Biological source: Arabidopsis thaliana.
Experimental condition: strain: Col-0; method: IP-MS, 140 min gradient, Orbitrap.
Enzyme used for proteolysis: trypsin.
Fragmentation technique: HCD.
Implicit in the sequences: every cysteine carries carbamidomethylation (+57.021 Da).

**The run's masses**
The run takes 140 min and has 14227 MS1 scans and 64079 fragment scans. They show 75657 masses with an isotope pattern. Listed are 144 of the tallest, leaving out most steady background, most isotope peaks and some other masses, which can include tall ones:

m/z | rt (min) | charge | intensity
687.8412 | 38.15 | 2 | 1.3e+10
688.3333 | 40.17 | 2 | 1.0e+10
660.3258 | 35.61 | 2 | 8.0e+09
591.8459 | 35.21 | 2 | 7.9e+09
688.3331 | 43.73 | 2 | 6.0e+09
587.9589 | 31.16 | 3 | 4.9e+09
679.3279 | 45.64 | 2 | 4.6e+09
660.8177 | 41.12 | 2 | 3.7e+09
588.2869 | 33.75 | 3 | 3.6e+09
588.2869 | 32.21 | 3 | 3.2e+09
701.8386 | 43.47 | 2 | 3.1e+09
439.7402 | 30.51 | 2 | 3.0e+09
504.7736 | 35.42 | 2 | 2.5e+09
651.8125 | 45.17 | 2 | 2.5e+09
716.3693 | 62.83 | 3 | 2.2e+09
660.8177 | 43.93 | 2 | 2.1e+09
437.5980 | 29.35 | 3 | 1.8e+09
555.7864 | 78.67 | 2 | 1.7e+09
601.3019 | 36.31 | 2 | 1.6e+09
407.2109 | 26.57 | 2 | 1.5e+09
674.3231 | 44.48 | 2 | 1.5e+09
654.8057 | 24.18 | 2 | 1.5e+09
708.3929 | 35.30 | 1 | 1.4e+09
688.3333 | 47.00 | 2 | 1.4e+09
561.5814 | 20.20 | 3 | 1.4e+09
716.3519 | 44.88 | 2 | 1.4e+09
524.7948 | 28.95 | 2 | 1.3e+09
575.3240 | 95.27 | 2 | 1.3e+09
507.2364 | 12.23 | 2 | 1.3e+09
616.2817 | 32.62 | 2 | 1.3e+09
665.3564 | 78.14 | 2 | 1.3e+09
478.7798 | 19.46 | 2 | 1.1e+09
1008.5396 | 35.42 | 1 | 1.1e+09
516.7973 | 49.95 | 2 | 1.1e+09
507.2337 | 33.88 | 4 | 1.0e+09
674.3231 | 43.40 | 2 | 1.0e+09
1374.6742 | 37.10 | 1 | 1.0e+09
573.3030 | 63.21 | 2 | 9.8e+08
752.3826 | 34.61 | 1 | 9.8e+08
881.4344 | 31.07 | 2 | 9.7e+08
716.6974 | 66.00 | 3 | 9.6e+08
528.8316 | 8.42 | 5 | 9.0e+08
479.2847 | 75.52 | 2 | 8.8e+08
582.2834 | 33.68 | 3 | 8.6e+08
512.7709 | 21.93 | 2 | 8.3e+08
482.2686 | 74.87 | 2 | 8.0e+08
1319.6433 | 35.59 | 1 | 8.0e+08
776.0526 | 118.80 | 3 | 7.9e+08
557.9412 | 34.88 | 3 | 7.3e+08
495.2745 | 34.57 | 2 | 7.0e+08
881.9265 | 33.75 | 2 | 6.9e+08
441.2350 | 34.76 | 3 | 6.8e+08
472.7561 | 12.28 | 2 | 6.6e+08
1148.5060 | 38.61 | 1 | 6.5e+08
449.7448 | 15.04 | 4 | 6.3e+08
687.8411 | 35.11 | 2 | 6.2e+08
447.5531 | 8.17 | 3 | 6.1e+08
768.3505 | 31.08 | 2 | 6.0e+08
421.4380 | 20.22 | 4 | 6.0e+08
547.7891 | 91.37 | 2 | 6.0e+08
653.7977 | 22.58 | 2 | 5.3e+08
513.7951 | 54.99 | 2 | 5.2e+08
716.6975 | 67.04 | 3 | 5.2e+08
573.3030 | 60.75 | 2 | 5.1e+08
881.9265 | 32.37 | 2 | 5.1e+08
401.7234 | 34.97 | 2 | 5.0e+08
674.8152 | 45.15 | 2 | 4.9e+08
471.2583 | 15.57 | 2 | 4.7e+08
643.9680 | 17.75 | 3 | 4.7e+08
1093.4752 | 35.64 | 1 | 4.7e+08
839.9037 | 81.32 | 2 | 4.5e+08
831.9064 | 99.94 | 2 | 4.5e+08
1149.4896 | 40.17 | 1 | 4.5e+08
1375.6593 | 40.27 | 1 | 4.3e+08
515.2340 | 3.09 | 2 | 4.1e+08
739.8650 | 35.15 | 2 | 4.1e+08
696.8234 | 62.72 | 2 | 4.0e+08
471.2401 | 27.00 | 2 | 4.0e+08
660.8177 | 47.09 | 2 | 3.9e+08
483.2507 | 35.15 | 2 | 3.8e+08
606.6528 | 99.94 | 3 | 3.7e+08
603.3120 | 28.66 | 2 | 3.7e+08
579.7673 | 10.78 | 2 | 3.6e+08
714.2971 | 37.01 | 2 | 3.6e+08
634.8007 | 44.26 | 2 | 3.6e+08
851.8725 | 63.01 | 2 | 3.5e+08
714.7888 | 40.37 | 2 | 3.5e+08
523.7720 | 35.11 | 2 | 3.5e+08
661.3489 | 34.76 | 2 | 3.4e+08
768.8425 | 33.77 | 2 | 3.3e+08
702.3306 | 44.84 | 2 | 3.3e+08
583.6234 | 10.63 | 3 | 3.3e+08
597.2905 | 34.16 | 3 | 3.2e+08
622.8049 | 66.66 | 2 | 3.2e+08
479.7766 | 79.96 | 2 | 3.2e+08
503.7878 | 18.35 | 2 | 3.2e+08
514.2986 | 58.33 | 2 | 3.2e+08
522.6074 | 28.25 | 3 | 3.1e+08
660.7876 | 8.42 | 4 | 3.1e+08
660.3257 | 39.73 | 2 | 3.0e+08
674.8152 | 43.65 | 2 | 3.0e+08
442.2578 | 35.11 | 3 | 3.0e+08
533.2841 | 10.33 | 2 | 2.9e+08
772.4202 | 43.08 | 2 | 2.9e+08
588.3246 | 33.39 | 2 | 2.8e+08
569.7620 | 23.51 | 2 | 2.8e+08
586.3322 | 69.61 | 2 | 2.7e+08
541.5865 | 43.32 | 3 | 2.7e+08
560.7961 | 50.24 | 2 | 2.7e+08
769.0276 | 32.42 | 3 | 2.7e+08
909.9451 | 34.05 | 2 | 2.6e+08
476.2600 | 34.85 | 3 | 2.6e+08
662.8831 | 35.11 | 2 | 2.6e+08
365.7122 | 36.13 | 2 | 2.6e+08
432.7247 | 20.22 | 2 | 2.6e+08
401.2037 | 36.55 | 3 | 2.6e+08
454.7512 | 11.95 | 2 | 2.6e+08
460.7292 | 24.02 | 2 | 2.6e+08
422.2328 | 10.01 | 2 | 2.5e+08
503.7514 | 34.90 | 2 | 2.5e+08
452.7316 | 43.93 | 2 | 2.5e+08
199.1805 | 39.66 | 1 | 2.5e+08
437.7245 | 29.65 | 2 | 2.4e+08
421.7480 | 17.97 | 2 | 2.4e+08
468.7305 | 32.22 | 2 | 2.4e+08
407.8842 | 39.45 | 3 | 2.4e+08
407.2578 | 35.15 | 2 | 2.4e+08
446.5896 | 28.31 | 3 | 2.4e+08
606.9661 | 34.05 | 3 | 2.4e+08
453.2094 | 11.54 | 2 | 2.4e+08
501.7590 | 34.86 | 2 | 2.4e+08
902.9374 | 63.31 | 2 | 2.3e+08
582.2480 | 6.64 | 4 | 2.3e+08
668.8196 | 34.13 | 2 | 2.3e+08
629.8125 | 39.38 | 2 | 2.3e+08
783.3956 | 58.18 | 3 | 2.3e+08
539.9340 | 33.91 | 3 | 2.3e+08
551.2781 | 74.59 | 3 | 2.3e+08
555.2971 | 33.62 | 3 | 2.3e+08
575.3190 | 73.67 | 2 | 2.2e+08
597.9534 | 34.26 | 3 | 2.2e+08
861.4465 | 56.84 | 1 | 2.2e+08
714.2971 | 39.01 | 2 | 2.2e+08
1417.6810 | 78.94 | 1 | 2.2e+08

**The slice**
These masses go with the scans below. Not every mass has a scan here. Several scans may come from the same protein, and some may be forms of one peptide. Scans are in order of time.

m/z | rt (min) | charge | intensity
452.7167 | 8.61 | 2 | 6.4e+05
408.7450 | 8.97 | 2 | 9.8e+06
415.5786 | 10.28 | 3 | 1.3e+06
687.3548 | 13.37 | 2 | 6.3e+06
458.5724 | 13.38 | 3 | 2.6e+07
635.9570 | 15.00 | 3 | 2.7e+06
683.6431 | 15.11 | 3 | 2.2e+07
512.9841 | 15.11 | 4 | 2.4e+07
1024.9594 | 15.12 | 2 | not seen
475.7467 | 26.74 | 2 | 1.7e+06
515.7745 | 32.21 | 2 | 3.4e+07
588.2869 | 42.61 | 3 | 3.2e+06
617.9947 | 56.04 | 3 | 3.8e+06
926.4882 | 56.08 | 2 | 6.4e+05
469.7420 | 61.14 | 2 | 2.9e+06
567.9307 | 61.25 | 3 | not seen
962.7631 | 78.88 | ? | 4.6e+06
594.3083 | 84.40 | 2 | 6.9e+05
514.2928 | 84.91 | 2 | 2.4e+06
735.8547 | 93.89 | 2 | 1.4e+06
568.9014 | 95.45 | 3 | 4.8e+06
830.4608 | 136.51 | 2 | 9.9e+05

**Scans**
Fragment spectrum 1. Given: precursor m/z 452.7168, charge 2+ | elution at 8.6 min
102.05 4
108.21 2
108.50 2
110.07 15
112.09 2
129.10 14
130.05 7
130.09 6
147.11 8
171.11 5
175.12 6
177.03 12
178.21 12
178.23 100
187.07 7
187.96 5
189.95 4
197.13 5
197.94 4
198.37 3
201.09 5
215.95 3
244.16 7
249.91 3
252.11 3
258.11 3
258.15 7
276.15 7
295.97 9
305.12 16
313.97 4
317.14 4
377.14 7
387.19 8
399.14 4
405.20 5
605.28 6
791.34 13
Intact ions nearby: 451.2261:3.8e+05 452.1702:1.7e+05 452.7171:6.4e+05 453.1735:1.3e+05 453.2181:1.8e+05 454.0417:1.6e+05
Interpreted peaks:
* 147.11 = y1 +K
* 276.15 = y2 +E
* 405.20 = y3 +E
* 605.28 = y5 +AE
* 791.34 = y7 +GE
* 171.11 = b2 +IG
* 129.10 = y1-H2O
* 130.09 = y1-NH3
* 258.15 = y2-H2O
* 387.19 = y3-H2O
* 102.05 = immonium E
Candidate: IGEAEEEK, probability 0.95
Protein: DEK domain-containing chromatin-associated protein 2 (DEK2, Q84JB7)

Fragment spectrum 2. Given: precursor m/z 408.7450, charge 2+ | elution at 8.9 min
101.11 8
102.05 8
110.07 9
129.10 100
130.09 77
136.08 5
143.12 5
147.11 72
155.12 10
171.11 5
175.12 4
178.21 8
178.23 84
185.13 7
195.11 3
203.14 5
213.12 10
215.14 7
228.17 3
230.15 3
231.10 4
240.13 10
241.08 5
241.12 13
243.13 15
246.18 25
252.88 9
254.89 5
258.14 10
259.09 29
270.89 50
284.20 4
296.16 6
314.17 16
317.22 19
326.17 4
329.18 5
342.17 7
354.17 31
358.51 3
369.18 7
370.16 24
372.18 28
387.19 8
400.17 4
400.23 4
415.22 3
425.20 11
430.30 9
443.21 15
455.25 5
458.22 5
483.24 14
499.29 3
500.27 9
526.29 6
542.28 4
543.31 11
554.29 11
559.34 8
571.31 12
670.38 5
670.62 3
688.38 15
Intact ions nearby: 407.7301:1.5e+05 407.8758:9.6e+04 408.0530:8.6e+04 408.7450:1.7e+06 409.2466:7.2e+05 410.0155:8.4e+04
Interpreted peaks:
* 147.11 = y1 +K
* 246.18 = y2 +V
* 317.22 = y3 +A
* 430.30 = y4 +L
* 559.34 = y5 +E
* 688.38 = y6 +E
* 258.14 = b2 +KE
* 387.19 = b3 +E
* 500.27 = b4 +L
* 571.31 = b5 +A
* 670.38 = b6 +V
* 129.10 = y1-H2O
* 130.09 = y1-NH3
* 228.17 = y2-H2O
* 240.13 = b2-H2O
* 241.12 = b2-NH3
* 369.18 = b3-H2O
* 370.16 = b3-NH3
* 483.24 = b4-NH3
* 554.29 = b5-NH3
* 101.11 = a1
* 230.15 = a2
* 543.31 = a5
* 400.23 = prec-NH3 2+
* 284.20 = int(LAV)
* 296.16 = int(ELA-H2O)
* 314.17 = int(ELA)
* 354.17 = int(EEL-H2O)
* 372.18 = int(EEL)
* 443.21 = int(EELA)
* 102.05 = immonium E
Candidate: KEELAVK, probability 0.99
Protein: DEK domain-containing chromatin-associated protein 2 (DEK2, Q84JB7)

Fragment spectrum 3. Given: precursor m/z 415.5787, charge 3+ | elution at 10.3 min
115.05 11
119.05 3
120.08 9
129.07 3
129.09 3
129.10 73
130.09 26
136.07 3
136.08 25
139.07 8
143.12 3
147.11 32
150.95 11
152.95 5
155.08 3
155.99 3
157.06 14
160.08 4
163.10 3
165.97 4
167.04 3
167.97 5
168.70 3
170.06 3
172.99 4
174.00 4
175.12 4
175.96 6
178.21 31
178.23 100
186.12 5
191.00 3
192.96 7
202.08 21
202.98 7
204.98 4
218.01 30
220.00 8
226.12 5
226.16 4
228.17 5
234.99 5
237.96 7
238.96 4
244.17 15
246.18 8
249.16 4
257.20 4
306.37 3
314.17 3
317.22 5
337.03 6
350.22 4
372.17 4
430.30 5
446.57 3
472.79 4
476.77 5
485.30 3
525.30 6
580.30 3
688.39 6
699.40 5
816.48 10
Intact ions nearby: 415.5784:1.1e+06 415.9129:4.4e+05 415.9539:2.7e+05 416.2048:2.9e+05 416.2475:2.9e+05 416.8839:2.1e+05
Against scan 2, the neutral mass is about 428.24 Da heavier. Recurring here: that scan's y1, y2, y3, y4 and y6.
Interpreted peaks:
* 147.11 = y1 +K
* 246.18 = y2 +V
* 317.22 = y3 +A
* 430.30 = y4 +L
* 688.39 = y6 +EE
* 816.48 = y7 +K
* 472.79 = y8 2+ +K
* 202.08 = b2 +SN
* 129.10 = y1-H2O
* 130.09 = y1-NH3
* 228.17 = y2-H2O
Candidate: SNVKKEELAVK, probability 0.99
Protein: DEK domain-containing chromatin-associated protein 2 (DEK2, Q84JB7)

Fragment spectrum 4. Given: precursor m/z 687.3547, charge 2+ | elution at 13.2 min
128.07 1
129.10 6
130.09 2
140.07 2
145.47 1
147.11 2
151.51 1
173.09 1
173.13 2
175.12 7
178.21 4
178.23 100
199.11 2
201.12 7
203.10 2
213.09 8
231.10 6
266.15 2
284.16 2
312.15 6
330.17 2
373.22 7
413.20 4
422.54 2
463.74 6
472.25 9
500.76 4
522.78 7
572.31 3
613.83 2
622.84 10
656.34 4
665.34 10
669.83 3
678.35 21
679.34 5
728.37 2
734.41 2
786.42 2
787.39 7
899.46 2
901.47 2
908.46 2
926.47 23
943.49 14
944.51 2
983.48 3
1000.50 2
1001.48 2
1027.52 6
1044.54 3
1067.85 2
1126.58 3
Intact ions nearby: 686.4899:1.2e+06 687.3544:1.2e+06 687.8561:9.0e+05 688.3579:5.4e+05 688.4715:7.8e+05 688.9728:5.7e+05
Interpreted peaks:
* 175.12 = y1 +R
* 373.22 = y3 +PT
* 943.49 = y8
* 472.25 = y8 2+
* 1044.54 = y9 +T
* 522.78 = y9 2+
* 572.31 = y10 2+ +V
* 622.84 = y11 2+ +T
* 231.10 = b2 +ET
* 330.17 = b3 +V
* 1001.48 = b9
* 728.37 = y6-NH3
* 926.47 = y8-NH3
* 463.74 = y8-NH3 2+
* 1027.52 = y9-NH3
* 1126.58 = y10-NH3
* 613.83 = y11-H2O 2+
* 213.09 = b2-H2O
* 312.15 = b3-H2O
* 413.20 = b4-H2O
* 983.48 = b9-H2O
* 203.10 = a2
* 678.35 = prec-H2O 2+
* 173.13 = int(TV-CO)
* 199.11 = int(TP)
* 201.12 = int(TV)
Candidate: ETVTPTSERPTR, probability 0.99
Protein: DEK domain-containing chromatin-associated protein 2 (DEK2, Q84JB7)

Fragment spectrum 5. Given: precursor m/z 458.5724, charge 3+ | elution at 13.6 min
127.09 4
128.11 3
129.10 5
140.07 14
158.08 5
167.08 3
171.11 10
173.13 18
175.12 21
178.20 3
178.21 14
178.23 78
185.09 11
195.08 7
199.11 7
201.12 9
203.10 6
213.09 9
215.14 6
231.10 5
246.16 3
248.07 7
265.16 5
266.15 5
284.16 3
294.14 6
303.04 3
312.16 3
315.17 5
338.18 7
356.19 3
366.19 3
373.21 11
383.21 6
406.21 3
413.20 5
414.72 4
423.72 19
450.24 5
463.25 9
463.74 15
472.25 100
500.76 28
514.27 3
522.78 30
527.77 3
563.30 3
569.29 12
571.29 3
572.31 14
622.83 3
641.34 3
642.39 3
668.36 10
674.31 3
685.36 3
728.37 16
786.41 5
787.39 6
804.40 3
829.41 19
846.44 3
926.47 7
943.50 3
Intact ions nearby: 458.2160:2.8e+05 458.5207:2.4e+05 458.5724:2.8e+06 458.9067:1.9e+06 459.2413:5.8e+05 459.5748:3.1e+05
The same neutral mass as scan 4, in a different charge state and at about the same time. The peaks in common include scan 4's b2, y1, y8, y8 2+, y9 2+, y10 2+ and y11 2+.
Interpreted peaks:
* 175.12 = y1 +R
* 265.16 = y4 2+ +RPT
* 846.44 = y7 +TSE
* 423.72 = y7 2+
* 943.50 = y8 +P
* 472.25 = y8 2+
* 522.78 = y9 2+ +T
* 572.31 = y10 2+ +V
* 622.83 = y11 2+ +T
* 231.10 = b2 +ET
* 356.19 = y3-NH3
* 641.34 = y5-NH3
* 728.37 = y6-NH3
* 829.41 = y7-NH3
* 414.72 = y7-H2O 2+
* 926.47 = y8-NH3
* 463.25 = y8-H2O 2+
* 463.74 = y8-NH3 2+
* 514.27 = y9-NH3 2+
* 563.30 = y10-H2O 2+
* 213.09 = b2-H2O
* 312.16 = b3-H2O
* 413.20 = b4-H2O
* 203.10 = a2
* 171.11 = int(TP-CO)
* 173.13 = int(TV-CO)
* 199.11 = int(TP)
* 201.12 = int(TV)
* 571.29 = int(PTSER)
Candidate: ETVTPTSERPTR, probability 0.99
Protein: DEK domain-containing chromatin-associated protein 2 (DEK2, Q84JB7)

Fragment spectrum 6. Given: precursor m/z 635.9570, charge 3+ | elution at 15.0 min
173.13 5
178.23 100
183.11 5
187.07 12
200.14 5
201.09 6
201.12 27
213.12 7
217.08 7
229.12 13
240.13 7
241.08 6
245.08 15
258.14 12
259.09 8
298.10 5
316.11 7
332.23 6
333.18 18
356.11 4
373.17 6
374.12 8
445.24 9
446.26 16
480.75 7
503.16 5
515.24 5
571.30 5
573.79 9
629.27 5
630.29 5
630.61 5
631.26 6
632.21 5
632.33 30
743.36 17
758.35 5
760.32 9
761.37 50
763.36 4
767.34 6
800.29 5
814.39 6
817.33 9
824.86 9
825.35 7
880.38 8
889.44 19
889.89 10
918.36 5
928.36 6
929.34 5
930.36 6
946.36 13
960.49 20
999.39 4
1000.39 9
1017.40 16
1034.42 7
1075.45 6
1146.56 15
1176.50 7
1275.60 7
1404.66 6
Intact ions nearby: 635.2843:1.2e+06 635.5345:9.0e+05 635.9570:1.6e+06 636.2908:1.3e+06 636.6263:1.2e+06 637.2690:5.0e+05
Interpreted peaks:
* 333.18 = y3 +GEK
* 446.26 = y4 +L
* 632.33 = y6 +GE
* 761.37 = y7 +E
* 445.24 = y8 2+ +K
* 960.49 = y9 +A
* 480.75 = y9 2+
* 1146.56 = y11 +GE
* 573.79 = y11 2+
* 1275.60 = y12 +E
* 1404.66 = y13 +E
* 767.34 = y14 2+ +E
* 824.86 = y15 2+ +D
* 258.14 = b2 +KE
* 373.17 = b3 +D
* 631.26 = b5 +EE
* 817.33 = b7 +EG
* 946.36 = b8 +E
* 1017.40 = b9 +A
* 880.38 = b16 2+
* 743.36 = y7-H2O
* 758.35 = y14-H2O 2+
* 240.13 = b2-H2O
* 800.29 = b7-NH3
* 928.36 = b8-H2O
* 929.34 = b8-NH3
* 999.39 = b9-H2O
* 1000.39 = b9-NH3
* 629.27 = b11-NH3 2+
* 630.29 = prec-NH3 3+
* 187.07 = int(EG)
* 200.14 = int(AK)
* 201.09 = int(EA)
* 217.08 = int(ED-CO)
* 241.08 = int(EE-H2O)
* 245.08 = int(ED)
* 259.09 = int(EE)
* 298.10 = int(EEG-H2O)
* 316.11 = int(EEG)
* 374.12 = int(EDE)
* 503.16 = int(EDEE)
Candidate: KEDEEEGEAKEGELGEK, probability 0.99
Protein: DEK domain-containing chromatin-associated protein 2 (DEK2, Q84JB7)

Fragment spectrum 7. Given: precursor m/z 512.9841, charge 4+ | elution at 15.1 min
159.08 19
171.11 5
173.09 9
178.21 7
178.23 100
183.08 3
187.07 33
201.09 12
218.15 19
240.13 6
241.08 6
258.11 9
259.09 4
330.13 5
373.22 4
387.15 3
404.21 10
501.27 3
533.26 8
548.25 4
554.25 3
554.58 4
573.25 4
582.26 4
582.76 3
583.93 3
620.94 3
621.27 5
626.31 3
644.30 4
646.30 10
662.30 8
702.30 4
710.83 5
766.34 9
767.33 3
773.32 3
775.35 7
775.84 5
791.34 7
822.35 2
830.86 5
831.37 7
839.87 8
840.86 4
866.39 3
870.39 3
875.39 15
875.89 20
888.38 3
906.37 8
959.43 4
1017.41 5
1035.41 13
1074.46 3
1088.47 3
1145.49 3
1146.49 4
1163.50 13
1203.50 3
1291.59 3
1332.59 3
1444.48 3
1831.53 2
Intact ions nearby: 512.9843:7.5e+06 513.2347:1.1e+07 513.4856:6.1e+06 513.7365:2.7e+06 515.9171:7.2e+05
Interpreted peaks:
* 218.15 = y2 +AK
* 404.21 = y4 +GE
* 533.26 = y5 +E
* 662.30 = y6 +E
* 791.34 = y7 +E
* 906.37 = y8 +D
* 1035.41 = y9 +E
* 1163.50 = y10 +K
* 582.26 = y10 2+
* 1291.59 = y11 +K
* 646.30 = y11 2+
* 710.83 = y12 2+ +E
* 775.35 = y13 2+ +E
* 839.87 = y14 2+ +E
* 875.39 = y15 2+ +A
* 583.93 = y15 3+
* 171.11 = b2 +IG
* 773.32 = y7-H2O
* 1145.49 = y10-H2O
* 1146.49 = y10-NH3
* 573.25 = y10-H2O 2+
* 766.34 = y13-H2O 2+
* 830.86 = y14-H2O 2+
* 866.39 = y15-H2O 2+
* 621.27 = b11-NH3 2+
* 258.11 = int(GEA)
* 330.13 = int(EAE)
* 831.37 = y14-H2O 2+ isotope
* 875.89 = y15 2+ isotope
Candidate: IGEAEEEKKEDEEEGEAK, probability 0.99
Protein: DEK domain-containing chromatin-associated protein 2 (DEK2, Q84JB7)

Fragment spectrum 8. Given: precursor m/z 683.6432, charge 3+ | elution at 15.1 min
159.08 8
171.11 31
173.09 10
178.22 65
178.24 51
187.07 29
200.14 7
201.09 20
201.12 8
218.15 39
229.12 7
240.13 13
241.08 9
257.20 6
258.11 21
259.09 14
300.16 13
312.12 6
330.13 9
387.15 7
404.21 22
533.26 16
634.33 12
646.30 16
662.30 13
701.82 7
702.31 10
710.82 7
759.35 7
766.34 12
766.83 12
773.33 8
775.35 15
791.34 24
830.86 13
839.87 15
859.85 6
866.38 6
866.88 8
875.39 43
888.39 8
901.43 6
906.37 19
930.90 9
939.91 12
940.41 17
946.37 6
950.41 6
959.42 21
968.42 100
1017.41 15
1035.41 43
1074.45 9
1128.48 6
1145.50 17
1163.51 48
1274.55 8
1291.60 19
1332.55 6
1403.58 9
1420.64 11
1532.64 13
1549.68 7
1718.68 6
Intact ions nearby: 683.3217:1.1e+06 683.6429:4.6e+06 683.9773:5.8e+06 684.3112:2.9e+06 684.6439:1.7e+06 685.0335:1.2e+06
The same neutral mass as scan 7, in a different charge state and at about the same time. Shared peaks include that scan's y9, y10, y11, y11 2+, y12 2+, y13 2+, y14 2+ and y15 2+.
Interpreted peaks:
* 218.15 = y2 +AK
* 404.21 = y4 +GE
* 533.26 = y5 +E
* 662.30 = y6 +E
* 791.34 = y7 +E
* 906.37 = y8 +D
* 1035.41 = y9 +E
* 1163.51 = y10 +K
* 1291.60 = y11 +K
* 646.30 = y11 2+
* 1420.64 = y12 +E
* 710.82 = y12 2+
* 1549.68 = y13 +E
* 775.35 = y13 2+
* 839.87 = y14 2+ +E
* 875.39 = y15 2+ +A
* 939.91 = y16 2+ +E
* 968.42 = y17 2+ +G
* 171.11 = b2 +IG
* 300.16 = b3 +E
* 200.14 = y2-H2O
* 201.12 = y2-NH3
* 773.33 = y7-H2O
* 1017.41 = y9-H2O
* 1145.50 = y10-H2O
* 701.82 = y12-H2O 2+
* 702.31 = y12-NH3 2+
* 766.34 = y13-H2O 2+
* 766.83 = y13-NH3 2+
* 830.86 = y14-H2O 2+
* 866.38 = y15-H2O 2+
* 866.88 = y15-NH3 2+
* 930.90 = y16-H2O 2+
* 959.42 = y17-H2O 2+
* 159.08 = int(GE-CO)
* 173.09 = int(EA-CO)
* 187.07 = int(GE)
* 201.09 = int(EA)
* 241.08 = int(EE-H2O)
* 257.20 = int(KK)
* 258.11 = int(GEA)
* 259.09 = int(EE)
* 312.12 = int(EAE-H2O)
* 330.13 = int(EAE)
* 387.15 = int(GEAE)
* 940.41 = y16 2+ isotope
Candidate: IGEAEEEKKEDEEEGEAK, probability 0.99
Protein: DEK domain-containing chromatin-associated protein 2 (DEK2, Q84JB7)

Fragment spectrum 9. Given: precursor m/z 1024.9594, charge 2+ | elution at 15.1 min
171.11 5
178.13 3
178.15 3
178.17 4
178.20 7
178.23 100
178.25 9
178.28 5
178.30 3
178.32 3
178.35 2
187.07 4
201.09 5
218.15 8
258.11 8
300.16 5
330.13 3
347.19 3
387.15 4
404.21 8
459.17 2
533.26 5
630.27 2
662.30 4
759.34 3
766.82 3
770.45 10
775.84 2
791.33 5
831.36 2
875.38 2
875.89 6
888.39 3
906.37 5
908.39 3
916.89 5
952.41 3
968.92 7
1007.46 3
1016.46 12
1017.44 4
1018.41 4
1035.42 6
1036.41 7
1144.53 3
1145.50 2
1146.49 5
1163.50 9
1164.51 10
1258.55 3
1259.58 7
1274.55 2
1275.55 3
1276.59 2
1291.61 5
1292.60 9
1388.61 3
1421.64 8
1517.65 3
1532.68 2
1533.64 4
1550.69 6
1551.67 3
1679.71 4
Same neutral mass as scan 7, at another charge and at about the same time. Recurring here: scan 7's y5, y6, y7, y8, y9, y10, y11 and y15 2+.
Interpreted peaks:
* 218.15 = y2 +AK
* 347.19 = y3 +E
* 404.21 = y4 +G
* 533.26 = y5 +E
* 662.30 = y6 +E
* 791.33 = y7 +E
* 906.37 = y8 +D
* 1035.42 = y9 +E
* 1163.50 = y10 +K
* 1291.61 = y11 +K
* 875.38 = y15 2+
* 171.11 = b2 +IG
* 300.16 = b3 +E
* 1145.50 = y10-H2O
* 1146.49 = y10-NH3
* 1274.55 = y11-NH3
* 1532.68 = y13-NH3
* 766.82 = y13-NH3 2+
* 831.36 = y14-NH3 2+
* 1016.46 = prec-NH3 2+
* 258.11 = int(GEA)
* 330.13 = int(EAE)
* 387.15 = int(GEAE)
* 459.17 = int(EAEE)
* 1164.51 = y10 isotope
* 1275.55 = y11-NH3 isotope
Candidate: IGEAEEEKKEDEEEGEAK, probability 0.99
Protein: DEK domain-containing chromatin-associated protein 2 (DEK2, Q84JB7)

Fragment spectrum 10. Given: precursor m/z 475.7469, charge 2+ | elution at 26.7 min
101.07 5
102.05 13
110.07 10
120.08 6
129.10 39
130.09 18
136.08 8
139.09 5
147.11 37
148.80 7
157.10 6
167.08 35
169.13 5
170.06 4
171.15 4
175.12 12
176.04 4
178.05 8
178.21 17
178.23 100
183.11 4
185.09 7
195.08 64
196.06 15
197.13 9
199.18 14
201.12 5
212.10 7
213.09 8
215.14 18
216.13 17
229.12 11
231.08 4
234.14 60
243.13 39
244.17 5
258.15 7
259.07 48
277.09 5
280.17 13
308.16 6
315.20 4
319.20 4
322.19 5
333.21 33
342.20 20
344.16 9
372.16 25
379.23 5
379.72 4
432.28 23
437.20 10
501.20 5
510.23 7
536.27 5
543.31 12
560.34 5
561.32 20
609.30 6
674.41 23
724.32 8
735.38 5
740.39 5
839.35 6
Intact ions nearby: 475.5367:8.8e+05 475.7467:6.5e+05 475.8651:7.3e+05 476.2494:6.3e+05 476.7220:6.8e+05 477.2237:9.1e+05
Interpreted peaks:
* 147.11 = y1 +K
* 234.14 = y2 +S
* 333.21 = y3 +V
* 432.28 = y4 +V
* 561.32 = y5 +E
* 674.41 = y6 +L
* 277.09 = b2 +EM[Oxidation]
* 129.10 = y1-H2O
* 130.09 = y1-NH3
* 216.13 = y2-H2O
* 315.20 = y3-H2O
* 543.31 = y5-H2O
* 213.09 = b2-CH4SO
* 259.07 = b2-H2O
* 372.16 = b3-H2O
* 501.20 = b4-H2O
* 102.05 = a1
* 342.20 = int(LEV)
Candidate: EM[Oxidation]LEVVSK, probability 0.99
Protein: DEK domain-containing chromatin-associated protein 2 (DEK2, Q84JB7)

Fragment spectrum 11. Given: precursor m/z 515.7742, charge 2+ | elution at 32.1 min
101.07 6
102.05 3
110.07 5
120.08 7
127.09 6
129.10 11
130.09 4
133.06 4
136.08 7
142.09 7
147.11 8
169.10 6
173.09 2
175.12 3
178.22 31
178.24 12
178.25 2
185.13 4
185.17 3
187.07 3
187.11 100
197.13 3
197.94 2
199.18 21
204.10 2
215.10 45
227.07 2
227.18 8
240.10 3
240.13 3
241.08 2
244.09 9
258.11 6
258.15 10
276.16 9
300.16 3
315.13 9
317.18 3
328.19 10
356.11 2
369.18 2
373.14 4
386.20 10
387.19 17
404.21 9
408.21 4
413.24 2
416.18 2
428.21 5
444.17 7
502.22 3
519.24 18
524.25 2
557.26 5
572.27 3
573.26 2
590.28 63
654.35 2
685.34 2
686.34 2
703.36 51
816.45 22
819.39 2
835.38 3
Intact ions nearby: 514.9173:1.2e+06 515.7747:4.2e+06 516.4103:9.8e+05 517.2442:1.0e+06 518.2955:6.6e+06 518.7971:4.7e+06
Interpreted peaks:
* 147.11 = y1 +K
* 276.16 = y2 +E
* 404.21 = y3 +Q
* 519.24 = y4 +D
* 590.28 = y5 +A
* 703.36 = y6 +I
* 816.45 = y7 +I
* 215.10 = b2 +DV
* 328.19 = b3 +I
* 129.10 = y1-H2O
* 130.09 = y1-NH3
* 258.15 = y2-H2O
* 386.20 = y3-H2O
* 387.19 = y3-NH3
* 502.22 = y4-NH3
* 572.27 = y5-H2O
* 686.34 = y6-NH3
* 187.11 = a2
* 185.13 = int(IA)
* 187.07 = int(AD)
* 199.18 = int(II-CO)
* 227.18 = int(II)
* 240.10 = int(QE-H2O)
* 244.09 = int(DQ)
* 258.11 = int(QE)
* 300.16 = int(IAD)
* 315.13 = int(ADQ)
* 373.14 = int(DQE)
* 413.24 = int(IIAD)
* 428.21 = int(IADQ)
* 444.17 = int(ADQE)
* 101.07 = immonium Q
* 102.05 = immonium E
Candidate: DVIIADQEK, probability 0.99
Protein: DEK domain-containing chromatin-associated protein 2 (DEK2, Q84JB7)

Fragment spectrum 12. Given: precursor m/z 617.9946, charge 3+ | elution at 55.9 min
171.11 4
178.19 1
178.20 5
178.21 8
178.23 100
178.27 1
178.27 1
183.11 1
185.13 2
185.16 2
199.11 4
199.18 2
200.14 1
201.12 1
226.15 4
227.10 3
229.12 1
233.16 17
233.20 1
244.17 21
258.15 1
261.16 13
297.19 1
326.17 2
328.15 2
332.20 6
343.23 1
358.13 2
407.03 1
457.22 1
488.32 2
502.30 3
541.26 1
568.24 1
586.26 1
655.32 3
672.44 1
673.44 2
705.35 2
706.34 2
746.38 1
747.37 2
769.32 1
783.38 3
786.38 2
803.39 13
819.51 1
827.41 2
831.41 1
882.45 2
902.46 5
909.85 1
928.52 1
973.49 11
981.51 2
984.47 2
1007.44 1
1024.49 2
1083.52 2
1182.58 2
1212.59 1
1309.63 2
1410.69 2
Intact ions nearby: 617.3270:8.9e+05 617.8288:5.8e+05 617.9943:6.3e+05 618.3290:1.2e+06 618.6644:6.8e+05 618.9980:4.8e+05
Interpreted peaks:
* 244.17 = y2 +PK
* 343.23 = y3 +V
* 928.52 = y8
* 199.11 = b2 +TP
* 328.15 = b3 +E
* 541.26 = b5 +VN
* 1182.58 = b11
* 1410.69 = b13 +ID
* 226.15 = y2-H2O
* 746.38 = b14-H2O 2+
* 171.11 = a2
Candidate: TPEVNSPAKEEIDVVPK, probability 0.90
Protein: DEK domain-containing chromatin-associated protein 2 (DEK2, Q84JB7)

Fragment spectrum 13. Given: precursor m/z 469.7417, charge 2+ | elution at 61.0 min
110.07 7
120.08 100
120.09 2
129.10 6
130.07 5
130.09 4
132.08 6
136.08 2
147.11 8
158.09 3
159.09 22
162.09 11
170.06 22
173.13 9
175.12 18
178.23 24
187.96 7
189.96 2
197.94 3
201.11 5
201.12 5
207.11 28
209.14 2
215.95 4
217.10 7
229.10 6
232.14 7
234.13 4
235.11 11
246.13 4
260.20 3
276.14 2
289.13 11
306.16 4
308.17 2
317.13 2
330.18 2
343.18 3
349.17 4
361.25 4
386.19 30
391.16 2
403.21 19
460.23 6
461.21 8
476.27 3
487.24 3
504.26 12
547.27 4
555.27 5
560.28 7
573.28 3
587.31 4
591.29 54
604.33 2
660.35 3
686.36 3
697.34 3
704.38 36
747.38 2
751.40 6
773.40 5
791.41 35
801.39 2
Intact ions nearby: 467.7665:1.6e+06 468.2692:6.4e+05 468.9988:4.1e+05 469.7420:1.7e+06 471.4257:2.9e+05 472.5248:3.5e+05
Interpreted peaks:
* 175.12 = y1 +R
* 306.16 = y2 +M
* 403.21 = y3 +P
* 504.26 = y4 +T
* 591.29 = y5 +S
* 704.38 = y6 +L
* 791.41 = y7 +S
* 235.11 = b2 +FS
* 158.09 = y1-NH3
* 289.13 = y2-NH3
* 386.19 = y3-NH3
* 487.24 = y4-NH3
* 573.28 = y5-H2O
* 686.36 = y6-H2O
* 773.40 = y7-H2O
* 217.10 = b2-H2O
* 330.18 = b3-H2O
* 207.11 = a2
* 173.13 = int(SL-CO)
* 201.11 = int(PM-CO)
* 201.12 = int(SL)
* 229.10 = int(PM)
* 120.08 = immonium F
Candidate: FSLSTPMR, probability 0.99
Protein: DEK domain-containing chromatin-associated protein 2 (DEK2, Q84JB7)

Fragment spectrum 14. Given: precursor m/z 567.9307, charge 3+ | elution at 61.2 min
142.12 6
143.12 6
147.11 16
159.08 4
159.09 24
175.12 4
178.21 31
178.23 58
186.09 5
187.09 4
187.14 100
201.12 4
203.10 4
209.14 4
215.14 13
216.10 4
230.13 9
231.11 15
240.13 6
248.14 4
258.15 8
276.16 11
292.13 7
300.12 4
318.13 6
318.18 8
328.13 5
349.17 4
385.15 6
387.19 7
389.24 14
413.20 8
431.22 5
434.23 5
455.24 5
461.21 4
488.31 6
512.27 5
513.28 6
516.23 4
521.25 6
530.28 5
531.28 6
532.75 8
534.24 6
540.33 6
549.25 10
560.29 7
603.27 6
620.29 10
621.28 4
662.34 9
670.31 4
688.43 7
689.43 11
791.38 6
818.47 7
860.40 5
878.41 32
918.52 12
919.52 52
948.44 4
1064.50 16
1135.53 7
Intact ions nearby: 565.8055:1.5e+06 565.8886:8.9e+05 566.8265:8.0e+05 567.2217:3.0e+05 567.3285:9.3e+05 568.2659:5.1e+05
Interpreted peaks:
* 147.11 = y1 +K
* 276.16 = y2 +E
* 203.10 = y3 2+ +E
* 534.24 = y4 +E
* 662.34 = y5 +K
* 791.38 = y6 +E
* 878.41 = y7 +S
* 1064.50 = y8 +W
* 532.75 = y8 2+
* 1135.53 = y9 +A
* 670.31 = y11 2+ +GF
* 258.15 = y2-H2O
* 387.19 = y3-H2O
* 516.23 = y4-H2O
* 860.40 = y7-H2O
* 549.25 = b5-H2O
* 620.29 = b6-H2O
* 621.28 = b6-NH3
* 248.14 = a2
* 292.13 = int(FSG)
* 159.09 = immonium W
Candidate: QFSGFAWSEKEEEK, probability 0.99
Protein: DEK domain-containing chromatin-associated protein 2 (DEK2, Q84JB7)

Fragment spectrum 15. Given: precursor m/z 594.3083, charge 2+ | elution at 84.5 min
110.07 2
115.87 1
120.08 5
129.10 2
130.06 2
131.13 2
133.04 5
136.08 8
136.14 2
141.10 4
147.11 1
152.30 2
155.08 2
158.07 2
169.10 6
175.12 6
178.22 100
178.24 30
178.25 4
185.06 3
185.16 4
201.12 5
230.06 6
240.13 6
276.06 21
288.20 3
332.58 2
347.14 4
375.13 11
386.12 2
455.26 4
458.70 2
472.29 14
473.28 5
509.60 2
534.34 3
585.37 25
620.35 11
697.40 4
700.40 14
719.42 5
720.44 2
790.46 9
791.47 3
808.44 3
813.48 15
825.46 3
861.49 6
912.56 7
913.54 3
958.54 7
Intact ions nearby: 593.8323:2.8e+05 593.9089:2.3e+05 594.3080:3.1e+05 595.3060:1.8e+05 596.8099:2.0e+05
Interpreted peaks:
* 175.12 = y1 +R
* 472.29 = y4 +PIS
* 585.37 = y5 +I
* 700.40 = y6 +D
* 813.48 = y7 +L
* 912.56 = y8 +V
* 276.06 = b2 +CD
* 375.13 = b3 +V
* 455.26 = y4-NH3
* 133.04 = a1
* 347.14 = a3
Candidate: CDVLDIPISR, probability 0.99
Protein: DEK domain-containing chromatin-associated protein 2 (DEK2, Q84JB7)

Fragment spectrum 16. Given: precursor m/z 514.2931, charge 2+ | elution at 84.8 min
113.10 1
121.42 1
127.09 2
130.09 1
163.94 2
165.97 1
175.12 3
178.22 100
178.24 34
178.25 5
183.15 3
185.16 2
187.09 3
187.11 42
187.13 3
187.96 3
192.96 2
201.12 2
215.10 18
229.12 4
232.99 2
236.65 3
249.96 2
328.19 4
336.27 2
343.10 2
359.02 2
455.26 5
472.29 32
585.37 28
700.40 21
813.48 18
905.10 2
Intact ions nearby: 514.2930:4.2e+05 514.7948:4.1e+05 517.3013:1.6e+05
Against scan 15, the neutral mass is about 160.03 Da lighter. Shared peaks include scan 15's y1, y4, y5, y6 and y7. Moved by the same mass: scan 15's b3 to 215.10 (b2 here).
Interpreted peaks:
* 175.12 = y1 +R
* 472.29 = y4 +PIS
* 236.65 = y4 2+
* 585.37 = y5 +I
* 700.40 = y6 +D
* 813.48 = y7 +L
* 215.10 = b2 +DV
* 328.19 = b3 +L
* 455.26 = y4-NH3
* 187.11 = a2
* 201.12 = int(IS)
* 229.12 = int(LD)
Candidate: DVLDIPISR, probability 0.99
Protein: DEK domain-containing chromatin-associated protein 2 (DEK2, Q84JB7)

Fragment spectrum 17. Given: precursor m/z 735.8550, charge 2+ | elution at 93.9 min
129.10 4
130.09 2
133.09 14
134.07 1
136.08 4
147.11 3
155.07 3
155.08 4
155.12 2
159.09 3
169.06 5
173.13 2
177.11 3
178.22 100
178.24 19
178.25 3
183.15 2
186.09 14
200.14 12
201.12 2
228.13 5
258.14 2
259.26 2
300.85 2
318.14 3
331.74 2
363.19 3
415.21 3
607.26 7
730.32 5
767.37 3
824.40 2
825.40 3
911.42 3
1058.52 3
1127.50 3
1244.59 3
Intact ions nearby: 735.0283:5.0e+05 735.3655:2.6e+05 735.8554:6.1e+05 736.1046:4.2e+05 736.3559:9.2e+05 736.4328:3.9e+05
Interpreted peaks:
* 147.11 = y1 +K
* 363.19 = y3 +SE
* 767.37 = y6 +FAW
* 824.40 = y7 +G
* 911.42 = y8 +S
* 1058.52 = y9 +F
* 228.13 = b2 +NI
* 129.10 = y1-H2O
* 130.09 = y1-NH3
* 258.14 = y2-H2O
* 200.14 = a2
* 159.09 = immonium W
Candidate: NIGQFSGFAWSEK, probability 0.99
Protein: DEK domain-containing chromatin-associated protein 2 (DEK2, Q84JB7)

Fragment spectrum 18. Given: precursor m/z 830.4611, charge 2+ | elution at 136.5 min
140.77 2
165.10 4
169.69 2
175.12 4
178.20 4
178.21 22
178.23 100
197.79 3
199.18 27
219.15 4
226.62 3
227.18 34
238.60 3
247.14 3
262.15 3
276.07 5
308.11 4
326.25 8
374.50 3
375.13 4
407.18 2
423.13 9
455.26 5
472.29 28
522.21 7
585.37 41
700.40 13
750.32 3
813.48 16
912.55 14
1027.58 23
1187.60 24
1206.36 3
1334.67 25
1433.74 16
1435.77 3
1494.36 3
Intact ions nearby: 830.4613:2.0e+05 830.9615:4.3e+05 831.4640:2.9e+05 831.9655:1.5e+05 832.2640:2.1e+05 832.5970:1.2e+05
Compared with scan 15, this peptide measures about 472.31 Da heavier. The peaks in common include scan 15's y1, y4, y5, y6, y7 and y8.
Interpreted peaks:
* 175.12 = y1 +R
* 262.15 = y2 +S
* 472.29 = y4 +PI
* 585.37 = y5 +I
* 700.40 = y6 +D
* 813.48 = y7 +L
* 912.55 = y8 +V
* 1027.58 = y9 +D
* 1187.60 = y10 +C
* 1334.67 = y11 +F
* 1433.74 = y12 +V
* 227.18 = b2 +LI
* 326.25 = b3 +V
* 455.26 = y4-NH3
* 199.18 = a2
* 219.15 = int(VF-CO)
* 247.14 = int(VF)
* 276.07 = int(CD)
* 308.11 = int(FC)
* 375.13 = int(CDV)
* 407.18 = int(VFC)
* 423.13 = int(FCD)
Candidate: LIVFCDVLDIPISR, probability 0.99
Protein: DEK domain-containing chromatin-associated protein 2 (DEK2, Q84JB7)

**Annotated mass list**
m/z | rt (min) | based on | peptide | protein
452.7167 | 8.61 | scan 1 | IGEAEEEK | DEK2
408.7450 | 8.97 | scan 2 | KEELAVK | DEK2
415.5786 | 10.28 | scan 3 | SNVKKEELAVK | DEK2
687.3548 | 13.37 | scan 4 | ETVTPTSERPTR | DEK2
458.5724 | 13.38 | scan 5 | ETVTPTSERPTR | DEK2
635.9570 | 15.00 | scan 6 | KEDEEEGEAKEGELGEK | DEK2
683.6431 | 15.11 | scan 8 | IGEAEEEKKEDEEEGEAK | DEK2
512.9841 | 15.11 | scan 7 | IGEAEEEKKEDEEEGEAK | DEK2
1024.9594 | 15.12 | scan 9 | IGEAEEEKKEDEEEGEAK | DEK2
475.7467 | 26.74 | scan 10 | EM[Oxidation]LEVVSK | DEK2
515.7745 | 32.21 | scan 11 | DVIIADQEK | DEK2
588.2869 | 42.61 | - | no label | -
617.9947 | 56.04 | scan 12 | TPEVNSPAKEEIDVVPK | DEK2
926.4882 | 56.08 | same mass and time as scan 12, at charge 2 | TPEVNSPAKEEIDVVPK | DEK2
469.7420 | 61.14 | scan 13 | FSLSTPMR | DEK2
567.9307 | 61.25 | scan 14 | QFSGFAWSEKEEEK | DEK2
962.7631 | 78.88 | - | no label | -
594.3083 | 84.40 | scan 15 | CDVLDIPISR | DEK2
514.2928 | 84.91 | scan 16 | DVLDIPISR | DEK2
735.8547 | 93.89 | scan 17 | NIGQFSGFAWSEK | DEK2
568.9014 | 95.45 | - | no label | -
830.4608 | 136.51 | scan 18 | LIVFCDVLDIPISR | DEK2

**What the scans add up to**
- Scans 1, 2, 3, 4, 5, 6, 7, 8, 9, 10, 11, 12, 13, 14, 15, 16, 17 and 18: 15 peptides of DEK domain-containing chromatin-associated protein 2 (DEK2, Q84JB7). These scans cover residues 10-26, 41-65, 92-103, 111-118, 174-190, 207-231, 244-252 and 431-438 of its 530 residues.